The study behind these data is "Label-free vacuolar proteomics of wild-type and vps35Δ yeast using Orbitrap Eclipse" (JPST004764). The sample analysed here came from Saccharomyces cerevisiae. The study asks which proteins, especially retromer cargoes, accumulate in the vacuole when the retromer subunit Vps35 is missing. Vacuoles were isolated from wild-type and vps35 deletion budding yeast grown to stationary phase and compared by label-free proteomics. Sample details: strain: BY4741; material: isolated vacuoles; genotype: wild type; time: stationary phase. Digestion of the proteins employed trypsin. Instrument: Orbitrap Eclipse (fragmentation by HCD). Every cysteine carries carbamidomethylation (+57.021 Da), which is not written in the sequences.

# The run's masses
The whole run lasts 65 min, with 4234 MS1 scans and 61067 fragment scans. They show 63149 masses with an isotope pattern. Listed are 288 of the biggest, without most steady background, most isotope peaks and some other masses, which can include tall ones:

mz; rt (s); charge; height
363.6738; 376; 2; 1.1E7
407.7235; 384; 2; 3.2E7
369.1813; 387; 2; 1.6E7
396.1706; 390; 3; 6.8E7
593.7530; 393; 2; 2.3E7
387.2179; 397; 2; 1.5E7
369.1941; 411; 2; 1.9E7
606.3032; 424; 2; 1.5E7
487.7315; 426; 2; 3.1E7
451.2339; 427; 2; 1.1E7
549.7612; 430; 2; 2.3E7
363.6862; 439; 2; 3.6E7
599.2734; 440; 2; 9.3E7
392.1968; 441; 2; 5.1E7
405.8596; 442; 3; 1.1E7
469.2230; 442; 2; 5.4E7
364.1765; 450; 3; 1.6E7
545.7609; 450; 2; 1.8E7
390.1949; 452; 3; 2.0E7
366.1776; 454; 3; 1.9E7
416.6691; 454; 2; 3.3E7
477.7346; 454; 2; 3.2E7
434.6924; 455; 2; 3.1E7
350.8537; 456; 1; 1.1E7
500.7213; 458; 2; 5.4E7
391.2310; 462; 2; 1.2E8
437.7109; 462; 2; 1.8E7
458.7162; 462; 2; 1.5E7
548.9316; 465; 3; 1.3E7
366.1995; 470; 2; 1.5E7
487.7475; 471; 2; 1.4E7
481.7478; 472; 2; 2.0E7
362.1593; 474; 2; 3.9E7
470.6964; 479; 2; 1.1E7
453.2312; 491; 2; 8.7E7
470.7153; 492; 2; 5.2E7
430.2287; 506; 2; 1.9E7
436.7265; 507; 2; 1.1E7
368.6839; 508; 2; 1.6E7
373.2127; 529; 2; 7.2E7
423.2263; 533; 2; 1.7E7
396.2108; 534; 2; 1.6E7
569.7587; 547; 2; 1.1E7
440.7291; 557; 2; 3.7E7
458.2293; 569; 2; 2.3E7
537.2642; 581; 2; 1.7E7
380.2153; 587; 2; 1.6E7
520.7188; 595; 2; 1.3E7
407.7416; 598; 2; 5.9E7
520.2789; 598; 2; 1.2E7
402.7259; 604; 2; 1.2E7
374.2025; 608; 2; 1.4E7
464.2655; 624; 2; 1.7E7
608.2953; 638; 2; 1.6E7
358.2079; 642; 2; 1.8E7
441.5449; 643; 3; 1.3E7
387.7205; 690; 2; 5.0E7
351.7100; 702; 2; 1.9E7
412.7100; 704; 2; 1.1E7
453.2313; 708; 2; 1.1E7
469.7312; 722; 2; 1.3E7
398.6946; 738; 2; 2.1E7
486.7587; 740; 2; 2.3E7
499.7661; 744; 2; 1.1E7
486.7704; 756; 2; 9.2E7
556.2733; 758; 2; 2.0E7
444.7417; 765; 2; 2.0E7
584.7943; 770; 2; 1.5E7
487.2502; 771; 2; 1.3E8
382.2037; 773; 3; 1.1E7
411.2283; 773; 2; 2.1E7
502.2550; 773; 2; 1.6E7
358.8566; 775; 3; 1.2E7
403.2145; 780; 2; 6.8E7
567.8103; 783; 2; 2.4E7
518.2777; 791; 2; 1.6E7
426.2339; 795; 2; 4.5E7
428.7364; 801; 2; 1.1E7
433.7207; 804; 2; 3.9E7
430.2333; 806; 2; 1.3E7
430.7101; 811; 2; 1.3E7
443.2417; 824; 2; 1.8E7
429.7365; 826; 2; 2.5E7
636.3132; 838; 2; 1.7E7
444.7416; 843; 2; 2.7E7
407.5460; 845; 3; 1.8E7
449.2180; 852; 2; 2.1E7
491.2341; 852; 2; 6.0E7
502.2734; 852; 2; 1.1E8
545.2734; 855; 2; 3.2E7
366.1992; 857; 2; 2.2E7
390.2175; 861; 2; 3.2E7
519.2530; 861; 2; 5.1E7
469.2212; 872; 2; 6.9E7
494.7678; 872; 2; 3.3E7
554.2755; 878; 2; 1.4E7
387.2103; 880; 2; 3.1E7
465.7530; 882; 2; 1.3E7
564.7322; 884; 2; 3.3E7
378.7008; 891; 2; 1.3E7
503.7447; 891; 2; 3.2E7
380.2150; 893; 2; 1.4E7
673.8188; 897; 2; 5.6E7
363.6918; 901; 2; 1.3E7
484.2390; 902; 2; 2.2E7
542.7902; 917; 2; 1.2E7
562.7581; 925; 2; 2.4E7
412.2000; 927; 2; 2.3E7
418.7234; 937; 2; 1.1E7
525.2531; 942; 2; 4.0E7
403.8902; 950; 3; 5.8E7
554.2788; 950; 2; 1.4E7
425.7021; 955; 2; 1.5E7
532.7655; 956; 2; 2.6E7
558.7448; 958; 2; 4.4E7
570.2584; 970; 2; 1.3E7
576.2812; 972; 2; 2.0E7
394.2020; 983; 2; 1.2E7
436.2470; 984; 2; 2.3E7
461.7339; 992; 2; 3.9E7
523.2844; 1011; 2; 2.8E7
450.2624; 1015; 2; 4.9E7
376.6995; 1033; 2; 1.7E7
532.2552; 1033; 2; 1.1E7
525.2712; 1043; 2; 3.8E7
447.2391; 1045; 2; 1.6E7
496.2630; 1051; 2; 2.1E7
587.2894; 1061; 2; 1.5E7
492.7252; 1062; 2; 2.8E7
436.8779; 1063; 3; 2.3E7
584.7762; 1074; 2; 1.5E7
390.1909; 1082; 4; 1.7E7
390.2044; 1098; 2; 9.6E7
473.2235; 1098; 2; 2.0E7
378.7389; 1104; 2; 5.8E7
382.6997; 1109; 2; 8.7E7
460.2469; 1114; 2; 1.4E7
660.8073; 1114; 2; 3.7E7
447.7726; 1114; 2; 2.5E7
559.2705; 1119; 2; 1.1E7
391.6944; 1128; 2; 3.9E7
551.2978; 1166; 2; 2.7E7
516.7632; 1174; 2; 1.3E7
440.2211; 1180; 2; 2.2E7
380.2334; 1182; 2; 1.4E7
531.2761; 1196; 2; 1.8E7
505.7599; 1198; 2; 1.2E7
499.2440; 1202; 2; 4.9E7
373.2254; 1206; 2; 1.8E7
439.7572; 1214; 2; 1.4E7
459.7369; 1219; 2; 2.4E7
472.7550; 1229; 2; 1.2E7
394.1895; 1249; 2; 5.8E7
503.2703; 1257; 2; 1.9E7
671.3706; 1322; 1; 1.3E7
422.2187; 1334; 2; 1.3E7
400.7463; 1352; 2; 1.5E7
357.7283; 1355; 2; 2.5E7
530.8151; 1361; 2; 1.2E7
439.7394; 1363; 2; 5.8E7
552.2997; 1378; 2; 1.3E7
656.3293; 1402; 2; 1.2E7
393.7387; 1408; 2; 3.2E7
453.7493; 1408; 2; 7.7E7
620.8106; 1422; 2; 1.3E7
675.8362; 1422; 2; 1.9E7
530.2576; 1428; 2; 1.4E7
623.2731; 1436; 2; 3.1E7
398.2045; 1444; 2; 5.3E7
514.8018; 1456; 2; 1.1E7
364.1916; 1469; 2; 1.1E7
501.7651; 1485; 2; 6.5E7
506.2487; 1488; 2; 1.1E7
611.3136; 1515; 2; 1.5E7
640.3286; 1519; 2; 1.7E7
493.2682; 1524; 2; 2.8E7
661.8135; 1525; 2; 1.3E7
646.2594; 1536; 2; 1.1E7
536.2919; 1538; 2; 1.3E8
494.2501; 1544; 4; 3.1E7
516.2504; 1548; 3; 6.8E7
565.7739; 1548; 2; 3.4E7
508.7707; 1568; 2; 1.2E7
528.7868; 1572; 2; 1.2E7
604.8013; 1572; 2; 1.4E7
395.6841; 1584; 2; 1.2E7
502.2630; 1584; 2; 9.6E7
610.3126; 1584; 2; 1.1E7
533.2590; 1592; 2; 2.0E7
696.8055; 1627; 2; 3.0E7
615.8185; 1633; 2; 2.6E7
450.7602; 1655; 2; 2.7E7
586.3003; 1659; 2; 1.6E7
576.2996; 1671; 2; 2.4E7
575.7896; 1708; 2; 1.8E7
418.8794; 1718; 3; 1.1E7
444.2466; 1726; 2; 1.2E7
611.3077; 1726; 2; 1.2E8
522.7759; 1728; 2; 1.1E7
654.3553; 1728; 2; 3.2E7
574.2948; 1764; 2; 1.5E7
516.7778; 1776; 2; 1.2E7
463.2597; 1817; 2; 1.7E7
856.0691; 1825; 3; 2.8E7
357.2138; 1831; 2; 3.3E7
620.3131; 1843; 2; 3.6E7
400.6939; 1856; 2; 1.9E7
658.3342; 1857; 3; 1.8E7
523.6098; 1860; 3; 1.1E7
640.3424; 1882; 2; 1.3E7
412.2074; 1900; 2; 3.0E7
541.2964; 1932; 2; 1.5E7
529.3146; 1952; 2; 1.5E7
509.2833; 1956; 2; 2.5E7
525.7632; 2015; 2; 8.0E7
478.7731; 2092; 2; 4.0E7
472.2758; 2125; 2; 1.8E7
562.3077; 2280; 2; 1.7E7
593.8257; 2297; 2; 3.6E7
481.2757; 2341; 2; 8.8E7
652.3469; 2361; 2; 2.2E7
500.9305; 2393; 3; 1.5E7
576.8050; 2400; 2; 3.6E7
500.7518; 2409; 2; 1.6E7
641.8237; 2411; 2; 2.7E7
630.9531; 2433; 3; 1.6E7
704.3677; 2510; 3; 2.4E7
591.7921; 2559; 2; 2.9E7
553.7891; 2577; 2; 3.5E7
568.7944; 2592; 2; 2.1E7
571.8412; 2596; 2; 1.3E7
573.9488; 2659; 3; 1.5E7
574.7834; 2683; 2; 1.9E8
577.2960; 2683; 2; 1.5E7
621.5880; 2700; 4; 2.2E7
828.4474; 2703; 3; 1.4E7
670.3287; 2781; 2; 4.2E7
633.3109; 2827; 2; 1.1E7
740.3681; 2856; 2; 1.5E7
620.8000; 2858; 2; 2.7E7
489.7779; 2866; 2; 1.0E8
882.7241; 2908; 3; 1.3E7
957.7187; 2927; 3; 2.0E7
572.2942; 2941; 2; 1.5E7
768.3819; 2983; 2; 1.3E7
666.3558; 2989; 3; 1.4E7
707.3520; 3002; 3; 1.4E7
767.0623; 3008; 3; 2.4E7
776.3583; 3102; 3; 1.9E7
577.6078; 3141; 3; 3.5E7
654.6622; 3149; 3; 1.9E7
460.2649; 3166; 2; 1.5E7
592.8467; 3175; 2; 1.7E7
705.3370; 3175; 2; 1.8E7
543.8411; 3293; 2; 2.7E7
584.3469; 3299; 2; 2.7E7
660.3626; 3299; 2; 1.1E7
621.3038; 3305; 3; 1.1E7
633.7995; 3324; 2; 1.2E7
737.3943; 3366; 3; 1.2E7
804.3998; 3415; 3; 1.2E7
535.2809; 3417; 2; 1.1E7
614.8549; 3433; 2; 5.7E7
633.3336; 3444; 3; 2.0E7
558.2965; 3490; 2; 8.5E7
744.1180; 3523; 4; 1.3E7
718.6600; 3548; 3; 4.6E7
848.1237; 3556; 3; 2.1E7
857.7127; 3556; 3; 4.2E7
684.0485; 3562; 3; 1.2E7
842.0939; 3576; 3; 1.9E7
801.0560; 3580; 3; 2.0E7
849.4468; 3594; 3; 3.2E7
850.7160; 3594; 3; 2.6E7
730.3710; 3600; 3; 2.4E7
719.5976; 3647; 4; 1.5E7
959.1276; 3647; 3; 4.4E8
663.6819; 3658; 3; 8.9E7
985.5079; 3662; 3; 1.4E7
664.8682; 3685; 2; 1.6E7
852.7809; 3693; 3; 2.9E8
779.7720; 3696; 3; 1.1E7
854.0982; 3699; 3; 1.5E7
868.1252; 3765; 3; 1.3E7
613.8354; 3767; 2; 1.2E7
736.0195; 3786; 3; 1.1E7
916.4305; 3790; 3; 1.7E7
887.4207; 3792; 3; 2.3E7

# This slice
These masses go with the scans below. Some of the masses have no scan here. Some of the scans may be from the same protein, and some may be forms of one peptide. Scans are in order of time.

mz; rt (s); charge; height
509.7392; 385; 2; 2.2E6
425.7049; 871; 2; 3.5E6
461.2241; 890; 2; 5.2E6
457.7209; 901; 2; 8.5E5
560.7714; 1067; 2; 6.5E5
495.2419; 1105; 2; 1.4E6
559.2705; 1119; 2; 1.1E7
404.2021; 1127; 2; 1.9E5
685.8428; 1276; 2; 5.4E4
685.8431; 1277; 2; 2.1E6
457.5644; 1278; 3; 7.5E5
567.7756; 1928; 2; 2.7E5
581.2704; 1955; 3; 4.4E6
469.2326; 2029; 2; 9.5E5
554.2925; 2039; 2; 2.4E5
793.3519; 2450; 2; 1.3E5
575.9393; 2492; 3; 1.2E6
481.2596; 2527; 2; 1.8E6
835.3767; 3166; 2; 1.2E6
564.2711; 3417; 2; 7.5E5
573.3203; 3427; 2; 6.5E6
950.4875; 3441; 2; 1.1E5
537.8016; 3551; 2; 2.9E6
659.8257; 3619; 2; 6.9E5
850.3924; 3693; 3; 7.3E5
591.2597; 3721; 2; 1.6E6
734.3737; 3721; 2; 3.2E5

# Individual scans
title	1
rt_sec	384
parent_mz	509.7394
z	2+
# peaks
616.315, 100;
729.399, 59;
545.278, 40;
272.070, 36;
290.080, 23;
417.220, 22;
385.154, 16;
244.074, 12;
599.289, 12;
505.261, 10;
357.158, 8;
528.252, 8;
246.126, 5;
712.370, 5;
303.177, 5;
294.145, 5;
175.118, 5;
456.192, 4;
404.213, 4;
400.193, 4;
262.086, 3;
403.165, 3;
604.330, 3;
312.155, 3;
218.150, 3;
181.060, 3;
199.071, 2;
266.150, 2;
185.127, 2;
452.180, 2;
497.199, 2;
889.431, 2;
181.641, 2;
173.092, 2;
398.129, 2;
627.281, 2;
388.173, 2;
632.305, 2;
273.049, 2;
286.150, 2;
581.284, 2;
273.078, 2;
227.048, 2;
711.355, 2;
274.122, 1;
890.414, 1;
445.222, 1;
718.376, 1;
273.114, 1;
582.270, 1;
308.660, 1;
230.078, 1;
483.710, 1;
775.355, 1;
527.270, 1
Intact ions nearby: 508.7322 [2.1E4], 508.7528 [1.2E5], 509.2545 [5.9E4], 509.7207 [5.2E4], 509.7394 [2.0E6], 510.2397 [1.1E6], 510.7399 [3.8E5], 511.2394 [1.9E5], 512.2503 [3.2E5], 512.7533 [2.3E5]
Interpretation: ECIAQNQR
Estimated confidence: 0.99
Protein: V-type proton ATPase subunit d (VMA6, P32366)
Peak identities: 175.118 (y1 +R); 303.177 (y2 +Q); 417.220 (y3 +N); 545.278 (y4 +Q); 616.315 (y5 +A); 308.660 (y5++); 729.399 (y6 +I); 889.431 (y7 +C); 445.222 (y7++); 290.080 (b2 +EC); 403.165 (b3 +I); 286.150 (y2-NH3); 400.193 (y3-NH3); 527.270 (y4-H2O); 528.252 (y4-NH3); 599.289 (y5-NH3); 712.370 (y6-NH3); 272.070 (b2-H2O); 385.154 (b3-H2O); 456.192 (b4-H2O); 262.086 (a2); 185.127 (int IA); 246.126 (int CI-CO); 274.122 (int CI)

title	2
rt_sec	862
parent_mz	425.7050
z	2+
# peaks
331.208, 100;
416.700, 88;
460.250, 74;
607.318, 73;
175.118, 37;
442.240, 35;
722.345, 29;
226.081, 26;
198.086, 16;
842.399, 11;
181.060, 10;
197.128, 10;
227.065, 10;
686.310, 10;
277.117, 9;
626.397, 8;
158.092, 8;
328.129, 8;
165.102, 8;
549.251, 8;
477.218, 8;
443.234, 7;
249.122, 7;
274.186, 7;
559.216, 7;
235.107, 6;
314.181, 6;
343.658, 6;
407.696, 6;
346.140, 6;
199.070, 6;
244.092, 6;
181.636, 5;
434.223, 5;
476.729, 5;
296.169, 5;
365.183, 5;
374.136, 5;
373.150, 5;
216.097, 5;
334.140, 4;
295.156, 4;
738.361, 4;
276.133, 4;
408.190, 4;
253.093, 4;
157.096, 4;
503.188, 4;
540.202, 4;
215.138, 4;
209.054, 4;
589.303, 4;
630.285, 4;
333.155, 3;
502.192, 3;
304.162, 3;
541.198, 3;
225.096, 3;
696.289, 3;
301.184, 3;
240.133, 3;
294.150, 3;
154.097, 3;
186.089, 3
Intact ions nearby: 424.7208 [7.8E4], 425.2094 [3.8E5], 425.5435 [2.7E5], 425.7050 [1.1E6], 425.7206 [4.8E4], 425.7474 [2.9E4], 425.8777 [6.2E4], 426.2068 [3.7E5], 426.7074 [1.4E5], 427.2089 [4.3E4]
Interpretation: QDFEGVR
Estimated confidence: 0.99
Protein: V-type proton ATPase subunit d (VMA6, P32366)
Peak identities: 175.118 (y1 +R); 274.186 (y2 +V); 331.208 (y3 +G); 460.250 (y4 +E); 607.318 (y5 +F); 304.162 (y5++); 722.345 (y6 +D); 244.092 (b2 +QD); 158.092 (y1-NH3); 314.181 (y3-NH3); 442.240 (y4-H2O); 589.303 (y5-H2O); 295.156 (y5-H2O++); 226.081 (b2-H2O); 227.065 (b2-NH3); 373.150 (b3-H2O); 374.136 (b3-NH3); 502.192 (b4-H2O); 559.216 (b5-H2O); 216.097 (a2); 416.700 (precursor-H2O++); 157.096 (int GV); 249.122 (int FE-CO); 277.117 (int FE); 334.140 (int FEG)

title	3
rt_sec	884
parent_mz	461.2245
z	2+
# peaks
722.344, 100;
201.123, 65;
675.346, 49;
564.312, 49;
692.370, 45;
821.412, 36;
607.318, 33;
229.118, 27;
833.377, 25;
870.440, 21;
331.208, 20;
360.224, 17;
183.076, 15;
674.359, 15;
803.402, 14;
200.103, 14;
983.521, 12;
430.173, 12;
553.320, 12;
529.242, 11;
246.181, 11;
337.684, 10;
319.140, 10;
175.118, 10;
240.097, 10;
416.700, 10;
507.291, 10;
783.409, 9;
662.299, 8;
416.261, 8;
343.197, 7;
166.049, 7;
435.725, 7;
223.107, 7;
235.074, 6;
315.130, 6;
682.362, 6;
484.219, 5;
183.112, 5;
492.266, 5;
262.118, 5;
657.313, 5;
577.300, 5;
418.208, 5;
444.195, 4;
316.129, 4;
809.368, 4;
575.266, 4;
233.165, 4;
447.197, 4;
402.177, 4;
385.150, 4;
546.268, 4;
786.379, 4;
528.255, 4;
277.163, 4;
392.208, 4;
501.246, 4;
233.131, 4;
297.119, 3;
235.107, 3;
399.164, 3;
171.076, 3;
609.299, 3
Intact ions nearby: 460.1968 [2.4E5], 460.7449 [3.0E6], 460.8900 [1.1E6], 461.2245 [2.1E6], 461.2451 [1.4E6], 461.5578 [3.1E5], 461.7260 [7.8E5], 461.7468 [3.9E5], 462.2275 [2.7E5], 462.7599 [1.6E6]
Compared with scan 2, this peptide measures about 71.04 Da heavier. Shared peaks include scan 2's y1, y3, y5 and y6. Moved by the same mass: scan 2's b2 to 315.130 (b3 here).
Interpretation: AQDFEGVR
Estimated confidence: 0.95
Protein: V-type proton ATPase subunit d (VMA6, P32366)
Peak identities: 175.118 (y1 +R); 331.208 (y3 +GV); 607.318 (y5 +FE); 722.344 (y6 +D); 200.103 (b2 +AQ); 315.130 (b3 +D); 833.377 (y7-NH3); 416.700 (y7-H2O++); 183.076 (b2-NH3); 297.119 (b3-H2O)

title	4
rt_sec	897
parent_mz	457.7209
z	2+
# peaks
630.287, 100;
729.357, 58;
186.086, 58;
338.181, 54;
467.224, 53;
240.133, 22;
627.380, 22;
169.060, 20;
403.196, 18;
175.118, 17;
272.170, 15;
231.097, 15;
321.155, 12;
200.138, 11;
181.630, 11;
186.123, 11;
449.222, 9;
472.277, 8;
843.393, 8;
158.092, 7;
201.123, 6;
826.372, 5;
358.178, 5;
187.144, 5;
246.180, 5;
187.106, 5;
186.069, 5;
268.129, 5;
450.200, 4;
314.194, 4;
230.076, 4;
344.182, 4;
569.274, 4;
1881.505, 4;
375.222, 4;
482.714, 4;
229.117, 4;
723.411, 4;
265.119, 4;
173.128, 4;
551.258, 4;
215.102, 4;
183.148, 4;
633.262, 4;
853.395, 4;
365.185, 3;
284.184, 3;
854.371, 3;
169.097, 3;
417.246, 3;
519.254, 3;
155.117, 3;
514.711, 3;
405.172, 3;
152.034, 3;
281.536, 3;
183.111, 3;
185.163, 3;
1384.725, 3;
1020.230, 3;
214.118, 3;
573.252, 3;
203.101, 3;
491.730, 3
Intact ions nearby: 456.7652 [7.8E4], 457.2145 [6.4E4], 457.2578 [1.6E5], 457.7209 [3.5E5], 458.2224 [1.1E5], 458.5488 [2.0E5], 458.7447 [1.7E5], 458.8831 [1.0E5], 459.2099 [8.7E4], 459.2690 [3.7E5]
Interpretation: ANVYEYR
Estimated confidence: 0.99
Protein: V-type proton ATPase subunit d (VMA6, P32366)
Peak identities: 175.118 (y1 +R); 338.181 (y2 +Y); 467.224 (y3 +E); 630.287 (y4 +Y); 729.357 (y5 +V); 365.185 (y5++); 843.393 (y6 +N); 186.086 (b2 +AN); 321.155 (y2-NH3); 450.200 (y3-NH3); 826.372 (y6-NH3); 169.060 (b2-NH3); 268.129 (b3-NH3); 158.092 (a2); 186.123 (int NV-CO); 214.118 (int NV)

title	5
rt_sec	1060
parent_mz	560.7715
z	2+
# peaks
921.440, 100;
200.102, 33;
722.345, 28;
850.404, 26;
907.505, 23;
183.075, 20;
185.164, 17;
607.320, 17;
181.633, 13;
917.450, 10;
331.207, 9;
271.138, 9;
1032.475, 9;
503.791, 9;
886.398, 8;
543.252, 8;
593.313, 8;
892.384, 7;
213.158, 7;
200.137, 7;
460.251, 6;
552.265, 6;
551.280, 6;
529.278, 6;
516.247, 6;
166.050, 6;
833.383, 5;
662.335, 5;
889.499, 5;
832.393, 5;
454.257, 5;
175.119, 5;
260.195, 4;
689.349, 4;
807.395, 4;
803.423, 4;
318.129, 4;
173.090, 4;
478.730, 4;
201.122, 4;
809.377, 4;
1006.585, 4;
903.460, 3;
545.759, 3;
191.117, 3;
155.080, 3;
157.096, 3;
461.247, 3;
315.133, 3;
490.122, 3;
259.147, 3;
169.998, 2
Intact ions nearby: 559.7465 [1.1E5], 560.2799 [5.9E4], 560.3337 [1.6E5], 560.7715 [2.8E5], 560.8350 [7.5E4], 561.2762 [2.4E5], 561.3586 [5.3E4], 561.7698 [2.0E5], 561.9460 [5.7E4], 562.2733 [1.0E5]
Relative to scan 3, the neutral mass is about 199.09 Da heavier. Shared peaks include that scan's b2, y1, y3, y5 and y6.
Interpretation: AQAQDFEGVR
Estimated confidence: 0.99
Protein: V-type proton ATPase subunit d (VMA6, P32366)
Peak identities: 175.119 (y1 +R); 331.207 (y3 +GV); 460.251 (y4 +E); 607.320 (y5 +F); 722.345 (y6 +D); 850.404 (y7 +Q); 921.440 (y8 +A); 200.102 (b2 +AQ); 271.138 (b3 +A); 832.393 (y7-H2O); 833.383 (y7-NH3); 1032.475 (y9-NH3); 516.247 (y9-H2O++); 183.075 (b2-NH3); 157.096 (int GV)

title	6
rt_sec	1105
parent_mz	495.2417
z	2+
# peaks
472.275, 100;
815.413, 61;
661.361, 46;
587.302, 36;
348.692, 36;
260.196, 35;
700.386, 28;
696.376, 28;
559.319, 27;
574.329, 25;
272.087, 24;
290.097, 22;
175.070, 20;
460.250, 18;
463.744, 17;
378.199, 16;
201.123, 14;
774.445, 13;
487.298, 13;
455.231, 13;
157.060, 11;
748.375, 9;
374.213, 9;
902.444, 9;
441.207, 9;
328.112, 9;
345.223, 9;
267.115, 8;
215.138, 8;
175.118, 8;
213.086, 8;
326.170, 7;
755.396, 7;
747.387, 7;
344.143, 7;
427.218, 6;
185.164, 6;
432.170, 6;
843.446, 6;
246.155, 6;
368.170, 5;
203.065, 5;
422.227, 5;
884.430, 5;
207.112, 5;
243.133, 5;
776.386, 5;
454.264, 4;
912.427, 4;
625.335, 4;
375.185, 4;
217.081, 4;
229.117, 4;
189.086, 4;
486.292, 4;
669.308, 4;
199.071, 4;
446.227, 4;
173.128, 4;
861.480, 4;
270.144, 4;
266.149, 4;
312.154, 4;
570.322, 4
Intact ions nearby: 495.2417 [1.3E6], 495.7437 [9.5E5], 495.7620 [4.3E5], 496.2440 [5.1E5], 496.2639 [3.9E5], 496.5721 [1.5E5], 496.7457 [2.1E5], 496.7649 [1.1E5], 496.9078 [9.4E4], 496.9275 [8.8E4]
Interpretation: SSDIDPDLK
Estimated confidence: 0.99
Protein: V-type proton ATPase subunit d (VMA6, P32366)
Peak identities: 260.196 (y2 +LK); 472.275 (y4 +PD); 587.302 (y5 +D); 700.386 (y6 +I); 815.413 (y7 +D); 902.444 (y8 +S); 175.070 (b2 +SS); 290.097 (b3 +D); 454.264 (y4-H2O); 884.430 (y8-H2O); 157.060 (b2-H2O); 272.087 (b3-H2O); 201.123 (int DI-CO); 203.065 (int SD); 213.086 (int DP); 229.117 (int DI); 326.170 (int IDP); 328.112 (int DPD); 344.143 (int DID)

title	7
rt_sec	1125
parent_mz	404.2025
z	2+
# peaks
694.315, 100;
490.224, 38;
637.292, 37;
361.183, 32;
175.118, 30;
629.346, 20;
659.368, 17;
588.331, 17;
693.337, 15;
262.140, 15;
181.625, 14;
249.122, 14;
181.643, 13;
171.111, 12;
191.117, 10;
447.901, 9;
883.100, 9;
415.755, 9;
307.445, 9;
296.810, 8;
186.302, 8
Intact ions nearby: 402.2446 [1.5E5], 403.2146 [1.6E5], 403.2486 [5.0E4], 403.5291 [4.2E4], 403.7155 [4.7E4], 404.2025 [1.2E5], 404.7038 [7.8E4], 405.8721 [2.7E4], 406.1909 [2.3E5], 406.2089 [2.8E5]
Interpretation: LGFEADR
Estimated confidence: 0.99
Protein: V-type proton ATPase subunit d (VMA6, P32366)
Peak identities: 175.118 (y1 +R); 361.183 (y3 +AD); 490.224 (y4 +E); 637.292 (y5 +F); 694.315 (y6 +G); 171.111 (b2 +LG)

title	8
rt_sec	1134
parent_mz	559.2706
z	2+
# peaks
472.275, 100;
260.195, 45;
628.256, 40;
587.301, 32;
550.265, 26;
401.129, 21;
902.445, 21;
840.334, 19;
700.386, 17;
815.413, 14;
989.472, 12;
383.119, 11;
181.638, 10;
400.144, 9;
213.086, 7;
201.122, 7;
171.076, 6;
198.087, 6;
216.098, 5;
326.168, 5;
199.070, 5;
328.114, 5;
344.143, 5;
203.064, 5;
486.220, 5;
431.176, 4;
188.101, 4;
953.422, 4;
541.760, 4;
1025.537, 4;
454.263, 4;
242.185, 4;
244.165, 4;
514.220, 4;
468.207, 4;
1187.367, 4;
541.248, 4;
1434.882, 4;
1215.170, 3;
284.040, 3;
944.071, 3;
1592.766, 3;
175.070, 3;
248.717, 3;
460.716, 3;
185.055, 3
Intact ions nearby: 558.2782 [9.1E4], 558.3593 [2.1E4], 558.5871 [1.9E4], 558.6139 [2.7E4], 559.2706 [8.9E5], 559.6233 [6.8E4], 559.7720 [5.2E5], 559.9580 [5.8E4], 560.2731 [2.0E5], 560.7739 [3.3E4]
Compared with scan 6, this peptide measures about 128.06 Da heavier. Shared peaks include scan 6's y2, y4, y5, y6, y7 and y8.
Interpretation: QSSDIDPDLK
Estimated confidence: 0.99
Protein: V-type proton ATPase subunit d (VMA6, P32366)
Peak identities: 260.195 (y2 +LK); 472.275 (y4 +PD); 587.301 (y5 +D); 700.386 (y6 +I); 815.413 (y7 +D); 902.445 (y8 +S); 989.472 (y9 +S); 216.098 (b2 +QS); 242.185 (y2-H2O); 454.263 (y4-H2O); 198.087 (b2-H2O); 199.070 (b2-NH3); 400.144 (b4-H2O); 401.129 (b4-NH3); 628.256 (b6-H2O); 840.334 (b8-H2O); 953.422 (b9-H2O); 188.101 (a2); 550.265 (precursor-H2O++); 175.070 (int SS); 185.055 (int SD-H2O); 203.064 (int SD); 213.086 (int DP); 326.168 (int IDP); 328.114 (int DPD); 344.143 (int DID); 431.176 (int SDID)

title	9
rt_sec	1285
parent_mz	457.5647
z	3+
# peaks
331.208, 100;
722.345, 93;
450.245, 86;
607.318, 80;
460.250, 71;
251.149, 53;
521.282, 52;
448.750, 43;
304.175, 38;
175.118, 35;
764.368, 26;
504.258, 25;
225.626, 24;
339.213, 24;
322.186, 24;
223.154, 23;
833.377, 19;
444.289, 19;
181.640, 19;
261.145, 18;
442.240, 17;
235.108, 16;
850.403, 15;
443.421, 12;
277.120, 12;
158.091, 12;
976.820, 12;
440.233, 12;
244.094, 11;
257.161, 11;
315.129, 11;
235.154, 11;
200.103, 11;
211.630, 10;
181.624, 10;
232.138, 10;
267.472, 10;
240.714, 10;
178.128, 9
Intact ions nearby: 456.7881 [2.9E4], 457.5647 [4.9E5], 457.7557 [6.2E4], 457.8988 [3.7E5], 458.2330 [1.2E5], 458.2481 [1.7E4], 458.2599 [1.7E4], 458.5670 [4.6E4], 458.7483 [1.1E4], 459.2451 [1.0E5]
Relative to scan 5, this peptide measures about 250.14 Da heavier. Shared peaks include scan 5's y1, y3, y4, y5, y6 and y7. Moved by the same mass: that scan's b2 to 450.245 (b4 here), b3 to 521.282 (b5 here).
Interpretation: HLAQAQDFEGVR
Estimated confidence: 0.99
Protein: V-type proton ATPase subunit d (VMA6, P32366)
Peak identities: 175.118 (y1 +R); 331.208 (y3 +GV); 460.250 (y4 +E); 607.318 (y5 +F); 722.345 (y6 +D); 850.403 (y7 +Q); 251.149 (b2 +HL); 322.186 (b3 +A); 450.245 (b4 +Q); 225.626 (b4++); 521.282 (b5 +A); 261.145 (b5++); 764.368 (b7 +QD); 158.091 (y1-NH3); 257.161 (y2-NH3); 442.240 (y4-H2O); 833.377 (y7-NH3); 304.175 (b3-H2O); 504.258 (b5-NH3); 223.154 (a2); 200.103 (int AQ); 244.094 (int QD); 277.120 (int FE); 315.129 (int AQD)

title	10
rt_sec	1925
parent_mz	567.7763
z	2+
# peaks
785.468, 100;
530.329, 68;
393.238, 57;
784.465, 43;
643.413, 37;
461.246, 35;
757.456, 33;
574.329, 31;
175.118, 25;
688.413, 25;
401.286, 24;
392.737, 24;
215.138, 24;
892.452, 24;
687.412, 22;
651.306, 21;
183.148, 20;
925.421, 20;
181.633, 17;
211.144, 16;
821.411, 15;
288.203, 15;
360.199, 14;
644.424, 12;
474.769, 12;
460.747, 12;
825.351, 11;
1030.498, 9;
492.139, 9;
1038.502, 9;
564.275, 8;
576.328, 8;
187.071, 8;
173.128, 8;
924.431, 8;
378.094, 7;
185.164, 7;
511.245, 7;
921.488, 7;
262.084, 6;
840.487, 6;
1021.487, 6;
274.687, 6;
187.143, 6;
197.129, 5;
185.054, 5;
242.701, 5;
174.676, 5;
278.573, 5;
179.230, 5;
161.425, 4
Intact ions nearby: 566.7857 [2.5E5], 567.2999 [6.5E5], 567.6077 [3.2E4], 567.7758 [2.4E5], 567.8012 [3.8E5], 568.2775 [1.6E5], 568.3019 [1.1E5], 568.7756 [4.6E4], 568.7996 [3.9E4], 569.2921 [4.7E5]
Interpretation: DDM(ox)NIEIIR
Estimated confidence: 0.99
Protein: V-type proton ATPase subunit d (VMA6, P32366)
Peak identities: 175.118 (y1 +R); 288.203 (y2 +I); 401.286 (y3 +I); 530.329 (y4 +E); 643.413 (y5 +I); 757.456 (y6 +N); 378.094 (b3 +DDM(ox)); 492.139 (b4 +N); 840.487 (y7-CH4SO)

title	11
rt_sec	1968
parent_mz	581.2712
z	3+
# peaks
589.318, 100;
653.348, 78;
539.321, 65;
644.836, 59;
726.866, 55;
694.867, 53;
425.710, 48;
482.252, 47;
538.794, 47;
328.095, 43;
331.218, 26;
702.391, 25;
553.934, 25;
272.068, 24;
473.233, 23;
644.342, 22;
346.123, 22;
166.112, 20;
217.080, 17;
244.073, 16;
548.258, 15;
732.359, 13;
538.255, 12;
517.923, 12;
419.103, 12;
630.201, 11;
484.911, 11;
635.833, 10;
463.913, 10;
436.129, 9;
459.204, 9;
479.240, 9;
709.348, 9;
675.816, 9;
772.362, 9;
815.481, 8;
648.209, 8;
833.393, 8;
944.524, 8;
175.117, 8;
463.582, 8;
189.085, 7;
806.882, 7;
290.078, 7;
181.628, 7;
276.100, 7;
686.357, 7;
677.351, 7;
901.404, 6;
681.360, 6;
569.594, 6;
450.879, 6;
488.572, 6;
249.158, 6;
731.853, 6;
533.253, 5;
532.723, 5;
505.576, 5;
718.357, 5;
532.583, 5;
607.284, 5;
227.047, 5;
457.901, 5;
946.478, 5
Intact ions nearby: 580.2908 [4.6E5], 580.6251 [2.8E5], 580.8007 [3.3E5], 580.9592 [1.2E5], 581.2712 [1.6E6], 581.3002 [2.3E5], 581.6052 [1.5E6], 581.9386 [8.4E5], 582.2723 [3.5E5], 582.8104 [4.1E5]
Interpretation: ECM(ox)QTLLGFEADRR
Estimated confidence: 0.99
Protein: V-type proton ATPase subunit d (VMA6, P32366)
Peak identities: 175.117 (y1 +R); 331.218 (y2 +R); 166.112 (y2++); 425.710 (y7++); 482.252 (y8++ +L); 538.794 (y9++ +L); 589.318 (y10++ +T); 653.348 (y11++ +Q); 726.866 (y12++ +M(ox)); 484.911 (y12+++); 806.882 (y13++ +C); 538.255 (y13+++); 290.078 (b2 +EC); 833.393 (y7-NH3); 946.478 (y8-NH3); 644.342 (y11-H2O++); 644.836 (y11-NH3++); 694.867 (y12-CH4SO++); 718.357 (y12-NH3++); 272.068 (b2-H2O); 419.103 (b3-H2O); 648.209 (b5-H2O); 276.100 (int M(ox)Q); 436.129 (int CM(ox)Q)

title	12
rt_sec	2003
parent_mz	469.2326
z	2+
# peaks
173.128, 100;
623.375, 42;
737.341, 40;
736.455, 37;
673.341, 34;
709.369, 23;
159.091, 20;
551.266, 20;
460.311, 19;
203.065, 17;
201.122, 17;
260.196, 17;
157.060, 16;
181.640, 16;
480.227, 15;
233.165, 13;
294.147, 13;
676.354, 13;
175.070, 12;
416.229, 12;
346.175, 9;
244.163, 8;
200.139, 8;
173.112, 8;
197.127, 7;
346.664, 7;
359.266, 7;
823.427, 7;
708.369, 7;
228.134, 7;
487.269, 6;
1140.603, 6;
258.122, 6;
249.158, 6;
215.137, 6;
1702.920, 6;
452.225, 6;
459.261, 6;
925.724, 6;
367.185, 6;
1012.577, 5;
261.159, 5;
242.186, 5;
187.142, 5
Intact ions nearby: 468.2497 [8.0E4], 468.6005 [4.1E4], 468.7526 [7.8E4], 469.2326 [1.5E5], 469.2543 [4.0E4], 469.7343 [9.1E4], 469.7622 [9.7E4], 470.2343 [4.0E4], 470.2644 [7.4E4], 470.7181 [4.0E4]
Interpretation: TVWAWM(ox)K
Estimated confidence: 0.98
Protein: V-type proton ATPase subunit d (VMA6, P32366)
Peak identities: 294.147 (y2 +M(ox)K); 480.227 (y3 +W); 551.266 (y4 +A); 737.341 (y5 +W); 201.122 (b2 +TV); 416.229 (y3-CH4SO); 673.341 (y5-CH4SO); 173.128 (a2); 159.091 (immonium W)

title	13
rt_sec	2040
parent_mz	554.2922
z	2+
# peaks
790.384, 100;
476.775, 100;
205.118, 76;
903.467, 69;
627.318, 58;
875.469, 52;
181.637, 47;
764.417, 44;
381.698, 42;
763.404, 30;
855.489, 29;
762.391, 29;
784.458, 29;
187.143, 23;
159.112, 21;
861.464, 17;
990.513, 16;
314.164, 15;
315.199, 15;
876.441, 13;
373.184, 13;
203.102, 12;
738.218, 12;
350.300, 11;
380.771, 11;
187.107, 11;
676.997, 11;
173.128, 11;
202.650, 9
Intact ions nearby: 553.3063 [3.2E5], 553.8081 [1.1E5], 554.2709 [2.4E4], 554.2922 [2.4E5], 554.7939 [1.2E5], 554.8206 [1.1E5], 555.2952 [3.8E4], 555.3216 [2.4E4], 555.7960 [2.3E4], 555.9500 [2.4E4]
Interpretation: ERINNYISV
Estimated confidence: 0.98
Protein: V-type proton ATPase subunit d (VMA6, P32366)
Peak identities: 205.118 (y2 +SV); 627.318 (b5); 314.164 (b5++); 790.384 (b6 +Y); 903.467 (b7 +I); 990.513 (b8 +S); 187.107 (y2-H2O); 762.391 (a6); 875.469 (a7)

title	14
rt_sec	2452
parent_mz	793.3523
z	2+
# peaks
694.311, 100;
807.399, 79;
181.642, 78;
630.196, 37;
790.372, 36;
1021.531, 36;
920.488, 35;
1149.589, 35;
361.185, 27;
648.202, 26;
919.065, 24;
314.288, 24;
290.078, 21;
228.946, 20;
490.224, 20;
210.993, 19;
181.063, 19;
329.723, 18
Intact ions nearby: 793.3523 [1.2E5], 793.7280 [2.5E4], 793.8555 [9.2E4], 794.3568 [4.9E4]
Compared with scan 7, this peptide measures about 778.30 Da heavier. Shared peaks include scan 7's y3, y4 and y6.
Interpretation: ECM(ox)QTLLGFEADR
Estimated confidence: 0.99
Protein: V-type proton ATPase subunit d (VMA6, P32366)
Peak identities: 361.185 (y3 +ADR); 490.224 (y4 +E); 694.311 (y6 +GF); 807.399 (y7 +L); 920.488 (y8 +L); 1021.531 (y9 +T); 1149.589 (y10 +Q); 290.078 (b2 +EC); 790.372 (y7-NH3); 648.202 (b5-H2O)

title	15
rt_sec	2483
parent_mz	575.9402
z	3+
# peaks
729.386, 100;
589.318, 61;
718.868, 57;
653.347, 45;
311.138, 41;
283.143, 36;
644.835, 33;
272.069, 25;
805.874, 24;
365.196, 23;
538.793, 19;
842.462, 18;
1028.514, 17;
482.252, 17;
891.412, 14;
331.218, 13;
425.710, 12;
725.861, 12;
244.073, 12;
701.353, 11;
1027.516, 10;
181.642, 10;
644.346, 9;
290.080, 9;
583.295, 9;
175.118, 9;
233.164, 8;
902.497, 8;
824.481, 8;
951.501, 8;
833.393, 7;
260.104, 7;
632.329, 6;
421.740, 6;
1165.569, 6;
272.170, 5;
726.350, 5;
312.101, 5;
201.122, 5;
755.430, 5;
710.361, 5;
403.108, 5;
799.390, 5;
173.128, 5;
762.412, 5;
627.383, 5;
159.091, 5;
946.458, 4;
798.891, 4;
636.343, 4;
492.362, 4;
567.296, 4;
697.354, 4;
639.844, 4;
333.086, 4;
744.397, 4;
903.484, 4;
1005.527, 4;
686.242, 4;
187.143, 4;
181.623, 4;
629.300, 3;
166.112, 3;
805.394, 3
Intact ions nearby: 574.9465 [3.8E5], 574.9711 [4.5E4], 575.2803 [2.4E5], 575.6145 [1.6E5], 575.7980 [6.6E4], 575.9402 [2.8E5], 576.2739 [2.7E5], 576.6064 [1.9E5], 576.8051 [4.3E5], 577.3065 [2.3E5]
Compared with scan 11, the neutral mass is about 15.99 Da lighter. The peaks in common include that scan's y1, y2, y2++, y7++, y8++, y9++, y10++ and y11++. Moved by the same mass, divided by the ion's charge: that scan's y12++ to 718.868, y13++ to 798.891.
Interpretation: ECMQTLLGFEADRR
Estimated confidence: 0.99
Protein: V-type proton ATPase subunit d (VMA6, P32366)
Peak identities: 175.118 (y1 +R); 331.218 (y2 +R); 166.112 (y2++); 425.710 (y7++); 482.252 (y8++ +L); 538.793 (y9++ +L); 589.318 (y10++ +T); 653.347 (y11++ +Q); 718.868 (y12++ +M); 798.891 (y13++ +C); 290.080 (b2 +EC); 629.300 (y5-NH3); 833.393 (y7-NH3); 644.346 (y11-H2O++); 644.835 (y11-NH3++); 710.361 (y12-NH3++); 272.069 (b2-H2O); 403.108 (b3-H2O); 260.104 (int MQ); 799.390 (y13++ 13C)

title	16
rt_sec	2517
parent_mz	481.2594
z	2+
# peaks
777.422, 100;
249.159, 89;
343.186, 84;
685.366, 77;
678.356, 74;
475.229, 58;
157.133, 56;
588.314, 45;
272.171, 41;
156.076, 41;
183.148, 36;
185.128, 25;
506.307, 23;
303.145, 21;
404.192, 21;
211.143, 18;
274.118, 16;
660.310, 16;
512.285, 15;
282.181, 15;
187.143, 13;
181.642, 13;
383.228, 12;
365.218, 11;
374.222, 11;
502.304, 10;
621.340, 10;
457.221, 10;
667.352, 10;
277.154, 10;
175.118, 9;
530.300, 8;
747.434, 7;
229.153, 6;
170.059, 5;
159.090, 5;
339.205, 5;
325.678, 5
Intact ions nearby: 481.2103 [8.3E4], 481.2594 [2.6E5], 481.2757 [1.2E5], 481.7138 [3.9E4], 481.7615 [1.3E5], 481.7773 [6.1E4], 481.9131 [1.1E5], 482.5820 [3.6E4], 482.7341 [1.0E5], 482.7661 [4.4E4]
Interpretation: LYPLATFH
Estimated confidence: 0.99
Protein: V-type proton ATPase subunit d (VMA6, P32366)
Peak identities: 156.076 (y1 +H); 303.145 (y2 +F); 404.192 (y3 +T); 475.229 (y4 +A); 588.314 (y5 +L); 685.366 (y6 +P); 343.186 (y6++); 277.154 (b2 +LY); 457.221 (y4-H2O); 667.352 (y6-H2O); 249.159 (a2); 157.133 (int LA-CO); 183.148 (int PL-CO); 185.128 (int LA); 211.143 (int PL); 282.181 (int PLA); 383.228 (int PLAT); 530.300 (int PLATF)

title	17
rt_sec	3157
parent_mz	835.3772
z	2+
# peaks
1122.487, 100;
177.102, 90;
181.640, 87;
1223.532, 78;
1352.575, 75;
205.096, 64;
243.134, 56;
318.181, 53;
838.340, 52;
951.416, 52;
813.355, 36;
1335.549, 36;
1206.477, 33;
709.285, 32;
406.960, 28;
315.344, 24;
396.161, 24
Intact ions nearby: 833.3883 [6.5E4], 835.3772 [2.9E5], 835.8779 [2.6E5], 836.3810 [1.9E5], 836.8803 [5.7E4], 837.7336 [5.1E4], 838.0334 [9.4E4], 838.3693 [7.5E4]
Interpretation: GFLETGNLEDHFYQ
Estimated confidence: 0.99
Protein: V-type proton ATPase subunit d (VMA6, P32366)
Peak identities: 709.285 (y5); 838.340 (y6 +E); 951.416 (y7 +L); 1122.487 (y9 +GN); 1223.532 (y10 +T); 1352.575 (y11 +E); 205.096 (b2 +GF); 318.181 (b3 +L); 1335.549 (y11-NH3); 177.102 (a2); 243.134 (int LE)

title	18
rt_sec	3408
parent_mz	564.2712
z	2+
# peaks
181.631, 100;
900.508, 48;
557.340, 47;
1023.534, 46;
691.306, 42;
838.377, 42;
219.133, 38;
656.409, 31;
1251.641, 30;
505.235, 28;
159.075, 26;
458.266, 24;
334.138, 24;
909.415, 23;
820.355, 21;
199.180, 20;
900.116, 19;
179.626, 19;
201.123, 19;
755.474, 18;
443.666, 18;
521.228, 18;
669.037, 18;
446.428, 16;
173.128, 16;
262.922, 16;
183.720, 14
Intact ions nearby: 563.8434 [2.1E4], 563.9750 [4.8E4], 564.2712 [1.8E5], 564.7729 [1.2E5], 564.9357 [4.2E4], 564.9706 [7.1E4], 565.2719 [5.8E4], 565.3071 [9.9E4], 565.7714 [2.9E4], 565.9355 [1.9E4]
Interpretation: DAFTQQFAIS
Estimated confidence: 0.80
Protein: V-type proton ATPase subunit d (VMA6, P32366), if the peptide is right
Peak identities: 219.133 (y2 +IS); 334.138 (b3 +DAF); 691.306 (b6 +TQQ); 838.377 (b7 +F); 909.415 (b8 +A); 201.123 (y2-H2O); 820.355 (b7-H2O); 159.075 (a2)

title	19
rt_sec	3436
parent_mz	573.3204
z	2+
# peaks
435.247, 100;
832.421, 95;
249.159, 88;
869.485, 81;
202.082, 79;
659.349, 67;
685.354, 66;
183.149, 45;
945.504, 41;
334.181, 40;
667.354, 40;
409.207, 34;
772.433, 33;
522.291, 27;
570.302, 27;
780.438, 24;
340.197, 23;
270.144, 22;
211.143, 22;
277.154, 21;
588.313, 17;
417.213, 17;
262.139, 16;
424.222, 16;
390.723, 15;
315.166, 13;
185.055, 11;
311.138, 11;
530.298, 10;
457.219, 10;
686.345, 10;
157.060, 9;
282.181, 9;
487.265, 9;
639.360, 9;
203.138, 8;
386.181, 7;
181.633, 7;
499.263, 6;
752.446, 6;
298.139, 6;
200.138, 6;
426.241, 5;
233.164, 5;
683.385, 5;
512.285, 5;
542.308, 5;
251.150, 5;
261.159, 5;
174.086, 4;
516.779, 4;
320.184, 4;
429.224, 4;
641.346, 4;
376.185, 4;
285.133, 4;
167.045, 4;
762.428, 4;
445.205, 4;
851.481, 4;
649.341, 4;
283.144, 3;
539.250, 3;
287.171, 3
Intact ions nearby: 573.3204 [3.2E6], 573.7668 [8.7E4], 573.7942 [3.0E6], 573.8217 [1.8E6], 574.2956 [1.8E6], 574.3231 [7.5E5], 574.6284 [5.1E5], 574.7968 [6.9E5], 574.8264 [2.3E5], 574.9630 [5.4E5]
Against scan 16, the neutral mass is about 184.12 Da heavier. Recurring here: scan 16's b2. Shifted by that mass: scan 16's y1 to 340.197 (y3 here), y2 to 487.265 (y4 here), y3 to 588.313 (y5 here), y4 to 659.349 (y6 here), y5 to 772.433 (y7 here).
Interpretation: LYPLATFHLA
Estimated confidence: 0.99
Protein: V-type proton ATPase subunit d (VMA6, P32366)
Peak identities: 203.138 (y2 +LA); 340.197 (y3 +H); 487.265 (y4 +F); 588.313 (y5 +T); 659.349 (y6 +A); 772.433 (y7 +L); 869.485 (y8 +P); 435.247 (y8++); 516.779 (y9++ +Y); 277.154 (b2 +LY); 570.302 (y5-H2O); 851.481 (y8-H2O); 426.241 (y8-H2O++); 249.159 (a2); 282.181 (int PLA); 386.181 (int TFH); 457.219 (int ATFH); 499.263 (int TFHL); 530.298 (int PLATF); 667.354 (int PLATFH)

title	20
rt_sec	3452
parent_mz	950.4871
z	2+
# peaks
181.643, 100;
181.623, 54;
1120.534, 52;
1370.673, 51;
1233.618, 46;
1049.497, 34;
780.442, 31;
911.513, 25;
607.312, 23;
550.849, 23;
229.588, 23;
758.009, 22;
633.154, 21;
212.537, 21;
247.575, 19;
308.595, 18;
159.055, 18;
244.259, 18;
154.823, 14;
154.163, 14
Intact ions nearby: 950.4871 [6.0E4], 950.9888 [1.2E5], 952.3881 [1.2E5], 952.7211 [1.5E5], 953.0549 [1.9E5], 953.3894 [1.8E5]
Interpretation: PLATFHLAQAQDFEGVR
Estimated confidence: 0.90
Protein: V-type proton ATPase subunit d (VMA6, P32366)
Peak identities: 607.312 (y5); 1049.497 (y9); 1120.534 (y10 +A); 1233.618 (y11 +L); 1370.673 (y12 +H); 780.442 (b7)

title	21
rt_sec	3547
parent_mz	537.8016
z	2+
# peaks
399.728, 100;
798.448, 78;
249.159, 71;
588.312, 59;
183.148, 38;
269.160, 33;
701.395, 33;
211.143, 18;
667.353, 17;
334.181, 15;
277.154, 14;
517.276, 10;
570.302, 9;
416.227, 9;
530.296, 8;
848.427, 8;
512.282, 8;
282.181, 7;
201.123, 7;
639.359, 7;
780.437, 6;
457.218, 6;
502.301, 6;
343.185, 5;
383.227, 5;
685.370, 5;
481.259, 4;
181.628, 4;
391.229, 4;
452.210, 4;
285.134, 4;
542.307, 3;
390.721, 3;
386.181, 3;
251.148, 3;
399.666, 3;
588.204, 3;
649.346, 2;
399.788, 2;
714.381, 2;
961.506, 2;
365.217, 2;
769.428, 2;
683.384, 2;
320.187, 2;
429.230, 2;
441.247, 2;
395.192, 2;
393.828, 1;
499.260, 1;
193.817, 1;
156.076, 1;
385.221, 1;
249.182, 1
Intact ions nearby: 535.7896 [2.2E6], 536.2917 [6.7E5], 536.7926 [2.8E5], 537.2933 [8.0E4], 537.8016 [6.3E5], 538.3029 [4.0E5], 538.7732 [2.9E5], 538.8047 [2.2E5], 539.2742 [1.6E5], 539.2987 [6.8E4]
Against scan 19, the neutral mass is about 71.04 Da lighter. Shared peaks include scan 19's b2. Shifted by that mass: that scan's y3 to 269.160 (y2 here), y4 to 416.227 (y3 here), y5 to 517.276 (y4 here), y6 to 588.312 (y5 here), y7 to 701.395 (y6 here).
Interpretation: LYPLATFHL
Estimated confidence: 0.99
Protein: V-type proton ATPase subunit d (VMA6, P32366)
Peak identities: 269.160 (y2 +HL); 416.227 (y3 +F); 517.276 (y4 +T); 588.312 (y5 +A); 701.395 (y6 +L); 798.448 (y7 +P); 399.728 (y7++); 961.506 (y8 +Y); 481.259 (y8++); 277.154 (b2 +LY); 251.148 (y2-H2O); 499.260 (y4-H2O); 570.302 (y5-H2O); 683.384 (y6-H2O); 780.437 (y7-H2O); 390.721 (y7-H2O++); 249.159 (a2); 183.148 (int PL-CO); 211.143 (int PL); 282.181 (int PLA); 285.134 (int FH); 383.227 (int PLAT); 386.181 (int TFH); 457.218 (int ATFH); 530.296 (int PLATF); 667.353 (int PLATFH)

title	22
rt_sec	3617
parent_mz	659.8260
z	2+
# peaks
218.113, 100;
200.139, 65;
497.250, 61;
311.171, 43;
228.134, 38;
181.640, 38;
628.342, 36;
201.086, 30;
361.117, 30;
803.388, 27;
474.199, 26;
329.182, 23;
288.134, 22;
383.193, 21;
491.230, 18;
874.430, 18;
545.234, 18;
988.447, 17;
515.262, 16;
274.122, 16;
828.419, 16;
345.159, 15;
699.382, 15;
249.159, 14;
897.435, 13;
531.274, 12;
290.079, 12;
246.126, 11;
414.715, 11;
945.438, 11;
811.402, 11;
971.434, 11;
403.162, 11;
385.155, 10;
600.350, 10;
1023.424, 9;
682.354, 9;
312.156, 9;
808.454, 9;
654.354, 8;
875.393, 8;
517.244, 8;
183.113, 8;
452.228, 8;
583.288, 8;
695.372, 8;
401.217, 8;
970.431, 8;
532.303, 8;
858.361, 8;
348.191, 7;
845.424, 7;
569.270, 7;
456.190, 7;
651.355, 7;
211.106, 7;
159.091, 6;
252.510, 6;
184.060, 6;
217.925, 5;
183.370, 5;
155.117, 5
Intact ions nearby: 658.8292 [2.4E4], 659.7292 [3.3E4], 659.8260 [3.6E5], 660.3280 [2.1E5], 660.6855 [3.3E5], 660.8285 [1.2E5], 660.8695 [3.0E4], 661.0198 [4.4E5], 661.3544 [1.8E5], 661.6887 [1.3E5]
Interpretation: NITWIAECIAQ
Estimated confidence: 0.99
Protein: V-type proton ATPase subunit d (VMA6, P32366)
Peak identities: 218.113 (y2 +AQ); 491.230 (y4 +CI); 228.134 (b2 +NI); 329.182 (b3 +T); 515.262 (b4 +W); 628.342 (b5 +I); 699.382 (b6 +A); 828.419 (b7 +E); 988.447 (b8 +C); 201.086 (y2-NH3); 474.199 (y4-NH3); 211.106 (b2-NH3); 311.171 (b3-H2O); 312.156 (b3-NH3); 497.250 (b4-H2O); 682.354 (b6-NH3); 811.402 (b7-NH3); 970.431 (b8-H2O); 971.434 (b8-NH3); 200.139 (a2); 600.350 (a5); 246.126 (int CI-CO); 274.122 (int CI); 288.134 (int TW); 290.079 (int EC); 345.159 (int CIA); 361.117 (int AEC); 385.155 (int ECI-H2O); 401.217 (int ITW); 403.162 (int ECI); 159.091 (immonium W)

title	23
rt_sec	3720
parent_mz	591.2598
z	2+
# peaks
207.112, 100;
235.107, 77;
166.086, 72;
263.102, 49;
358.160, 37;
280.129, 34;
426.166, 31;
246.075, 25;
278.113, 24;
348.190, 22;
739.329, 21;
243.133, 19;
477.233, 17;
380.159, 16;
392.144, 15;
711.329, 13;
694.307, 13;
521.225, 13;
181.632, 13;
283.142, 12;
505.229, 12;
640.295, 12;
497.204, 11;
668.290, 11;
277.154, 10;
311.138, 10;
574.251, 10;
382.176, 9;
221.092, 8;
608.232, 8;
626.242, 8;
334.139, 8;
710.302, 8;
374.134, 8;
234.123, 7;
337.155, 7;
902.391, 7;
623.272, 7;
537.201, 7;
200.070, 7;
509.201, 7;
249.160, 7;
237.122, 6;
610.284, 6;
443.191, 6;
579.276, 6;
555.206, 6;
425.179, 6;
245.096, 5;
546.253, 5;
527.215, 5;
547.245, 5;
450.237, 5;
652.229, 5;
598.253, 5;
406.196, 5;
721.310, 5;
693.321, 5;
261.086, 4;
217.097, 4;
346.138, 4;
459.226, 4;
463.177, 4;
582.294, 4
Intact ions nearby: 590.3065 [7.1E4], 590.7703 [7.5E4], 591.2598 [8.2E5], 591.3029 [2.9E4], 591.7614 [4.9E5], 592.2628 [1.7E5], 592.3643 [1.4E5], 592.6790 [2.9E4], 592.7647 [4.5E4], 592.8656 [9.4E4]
Interpretation: AYLEDFYNF
Estimated confidence: 0.99
Protein: V-type proton ATPase subunit d (VMA6, P32366)
Peak identities: 166.086 (y1 +F); 280.129 (y2 +N); 443.191 (y3 +Y); 235.107 (b2 +AY); 348.190 (b3 +L); 477.233 (b4 +E); 739.329 (b6 +DF); 902.391 (b7 +Y); 263.102 (y2-NH3); 425.179 (y3-H2O); 426.166 (y3-NH3); 217.097 (b2-H2O); 459.226 (b4-H2O); 574.251 (b5-H2O); 721.310 (b6-H2O); 207.112 (a2); 711.329 (a6); 243.133 (int LE); 249.160 (int YL-CO); 277.154 (int YL); 278.113 (int YN); 283.142 (int FY-CO); 311.138 (int FY); 358.160 (int LED); 374.134 (int EDF-H2O); 392.144 (int EDF); 406.196 (int YLE); 505.229 (int LEDF); 521.225 (int YLED); 555.206 (int EDFY)

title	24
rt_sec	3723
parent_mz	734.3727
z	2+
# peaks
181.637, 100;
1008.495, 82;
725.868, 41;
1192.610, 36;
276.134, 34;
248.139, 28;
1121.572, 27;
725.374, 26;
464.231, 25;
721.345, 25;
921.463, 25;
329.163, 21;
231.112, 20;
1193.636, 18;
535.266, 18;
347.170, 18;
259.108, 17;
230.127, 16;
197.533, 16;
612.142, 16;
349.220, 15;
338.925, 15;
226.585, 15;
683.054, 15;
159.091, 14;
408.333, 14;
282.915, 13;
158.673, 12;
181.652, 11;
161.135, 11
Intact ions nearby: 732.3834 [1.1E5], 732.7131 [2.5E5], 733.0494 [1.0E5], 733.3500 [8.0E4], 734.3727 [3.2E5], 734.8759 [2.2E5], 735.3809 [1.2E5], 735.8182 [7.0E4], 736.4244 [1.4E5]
Interpretation: QFAISTVWAWMK
Estimated confidence: 0.99
Protein: V-type proton ATPase subunit d (VMA6, P32366)
Peak identities: 464.231 (y3 +WMK); 535.266 (y4 +A); 721.345 (y5 +W); 921.463 (y7 +TV); 1008.495 (y8 +S); 1121.572 (y9 +I); 1192.610 (y10 +A); 276.134 (b2 +QF); 347.170 (b3 +A); 259.108 (b2-NH3); 329.163 (b3-H2O); 248.139 (a2); 725.374 (precursor-H2O++); 725.868 (precursor-NH3++); 159.091 (immonium W)

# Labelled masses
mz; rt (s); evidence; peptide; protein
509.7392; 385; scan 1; ECIAQNQR; VMA6
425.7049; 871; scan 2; QDFEGVR; VMA6
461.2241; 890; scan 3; AQDFEGVR; VMA6
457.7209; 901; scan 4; ANVYEYR; VMA6
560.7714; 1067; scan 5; AQAQDFEGVR; VMA6
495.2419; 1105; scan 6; SSDIDPDLK; VMA6
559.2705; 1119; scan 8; QSSDIDPDLK; VMA6
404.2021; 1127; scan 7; LGFEADR; VMA6
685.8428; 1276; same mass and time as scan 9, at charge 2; HLAQAQDFEGVR; VMA6
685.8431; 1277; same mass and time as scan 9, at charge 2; HLAQAQDFEGVR; VMA6
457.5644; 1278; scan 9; HLAQAQDFEGVR; VMA6
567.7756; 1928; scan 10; DDM(ox)NIEIIR; VMA6
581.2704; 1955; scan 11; ECM(ox)QTLLGFEADRR; VMA6
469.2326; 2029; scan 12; TVWAWM(ox)K; VMA6
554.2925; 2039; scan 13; ERINNYISV; VMA6
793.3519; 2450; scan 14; ECM(ox)QTLLGFEADR; VMA6
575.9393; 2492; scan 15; ECMQTLLGFEADRR; VMA6
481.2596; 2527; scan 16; LYPLATFH; VMA6
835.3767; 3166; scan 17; GFLETGNLEDHFYQ; VMA6
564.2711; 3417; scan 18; DAFTQQFAIS (uncertain); VMA6, if the peptide is right
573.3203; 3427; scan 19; LYPLATFHLA; VMA6
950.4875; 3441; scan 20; PLATFHLAQAQDFEGVR; VMA6
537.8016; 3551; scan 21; LYPLATFHL; VMA6
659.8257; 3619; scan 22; NITWIAECIAQ; VMA6
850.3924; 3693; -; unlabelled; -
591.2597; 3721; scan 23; AYLEDFYNF; VMA6
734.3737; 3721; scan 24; QFAISTVWAWMK; VMA6

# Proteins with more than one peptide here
- Scans 1, 2, 3, 4, 5, 6, 7, 8, 9, 10, 11, 12, 13, 14, 15, 16, 17, 19, 20, 21, 22, 23 and 24: 22 peptides of V-type proton ATPase subunit d (VMA6, P32366). These scans cover residues 173-181, 187-195, 206-219, 229-238, 248-266, 270-290, 303-314 and 322-344 of its 345 residues. Scan 18 may belong here too.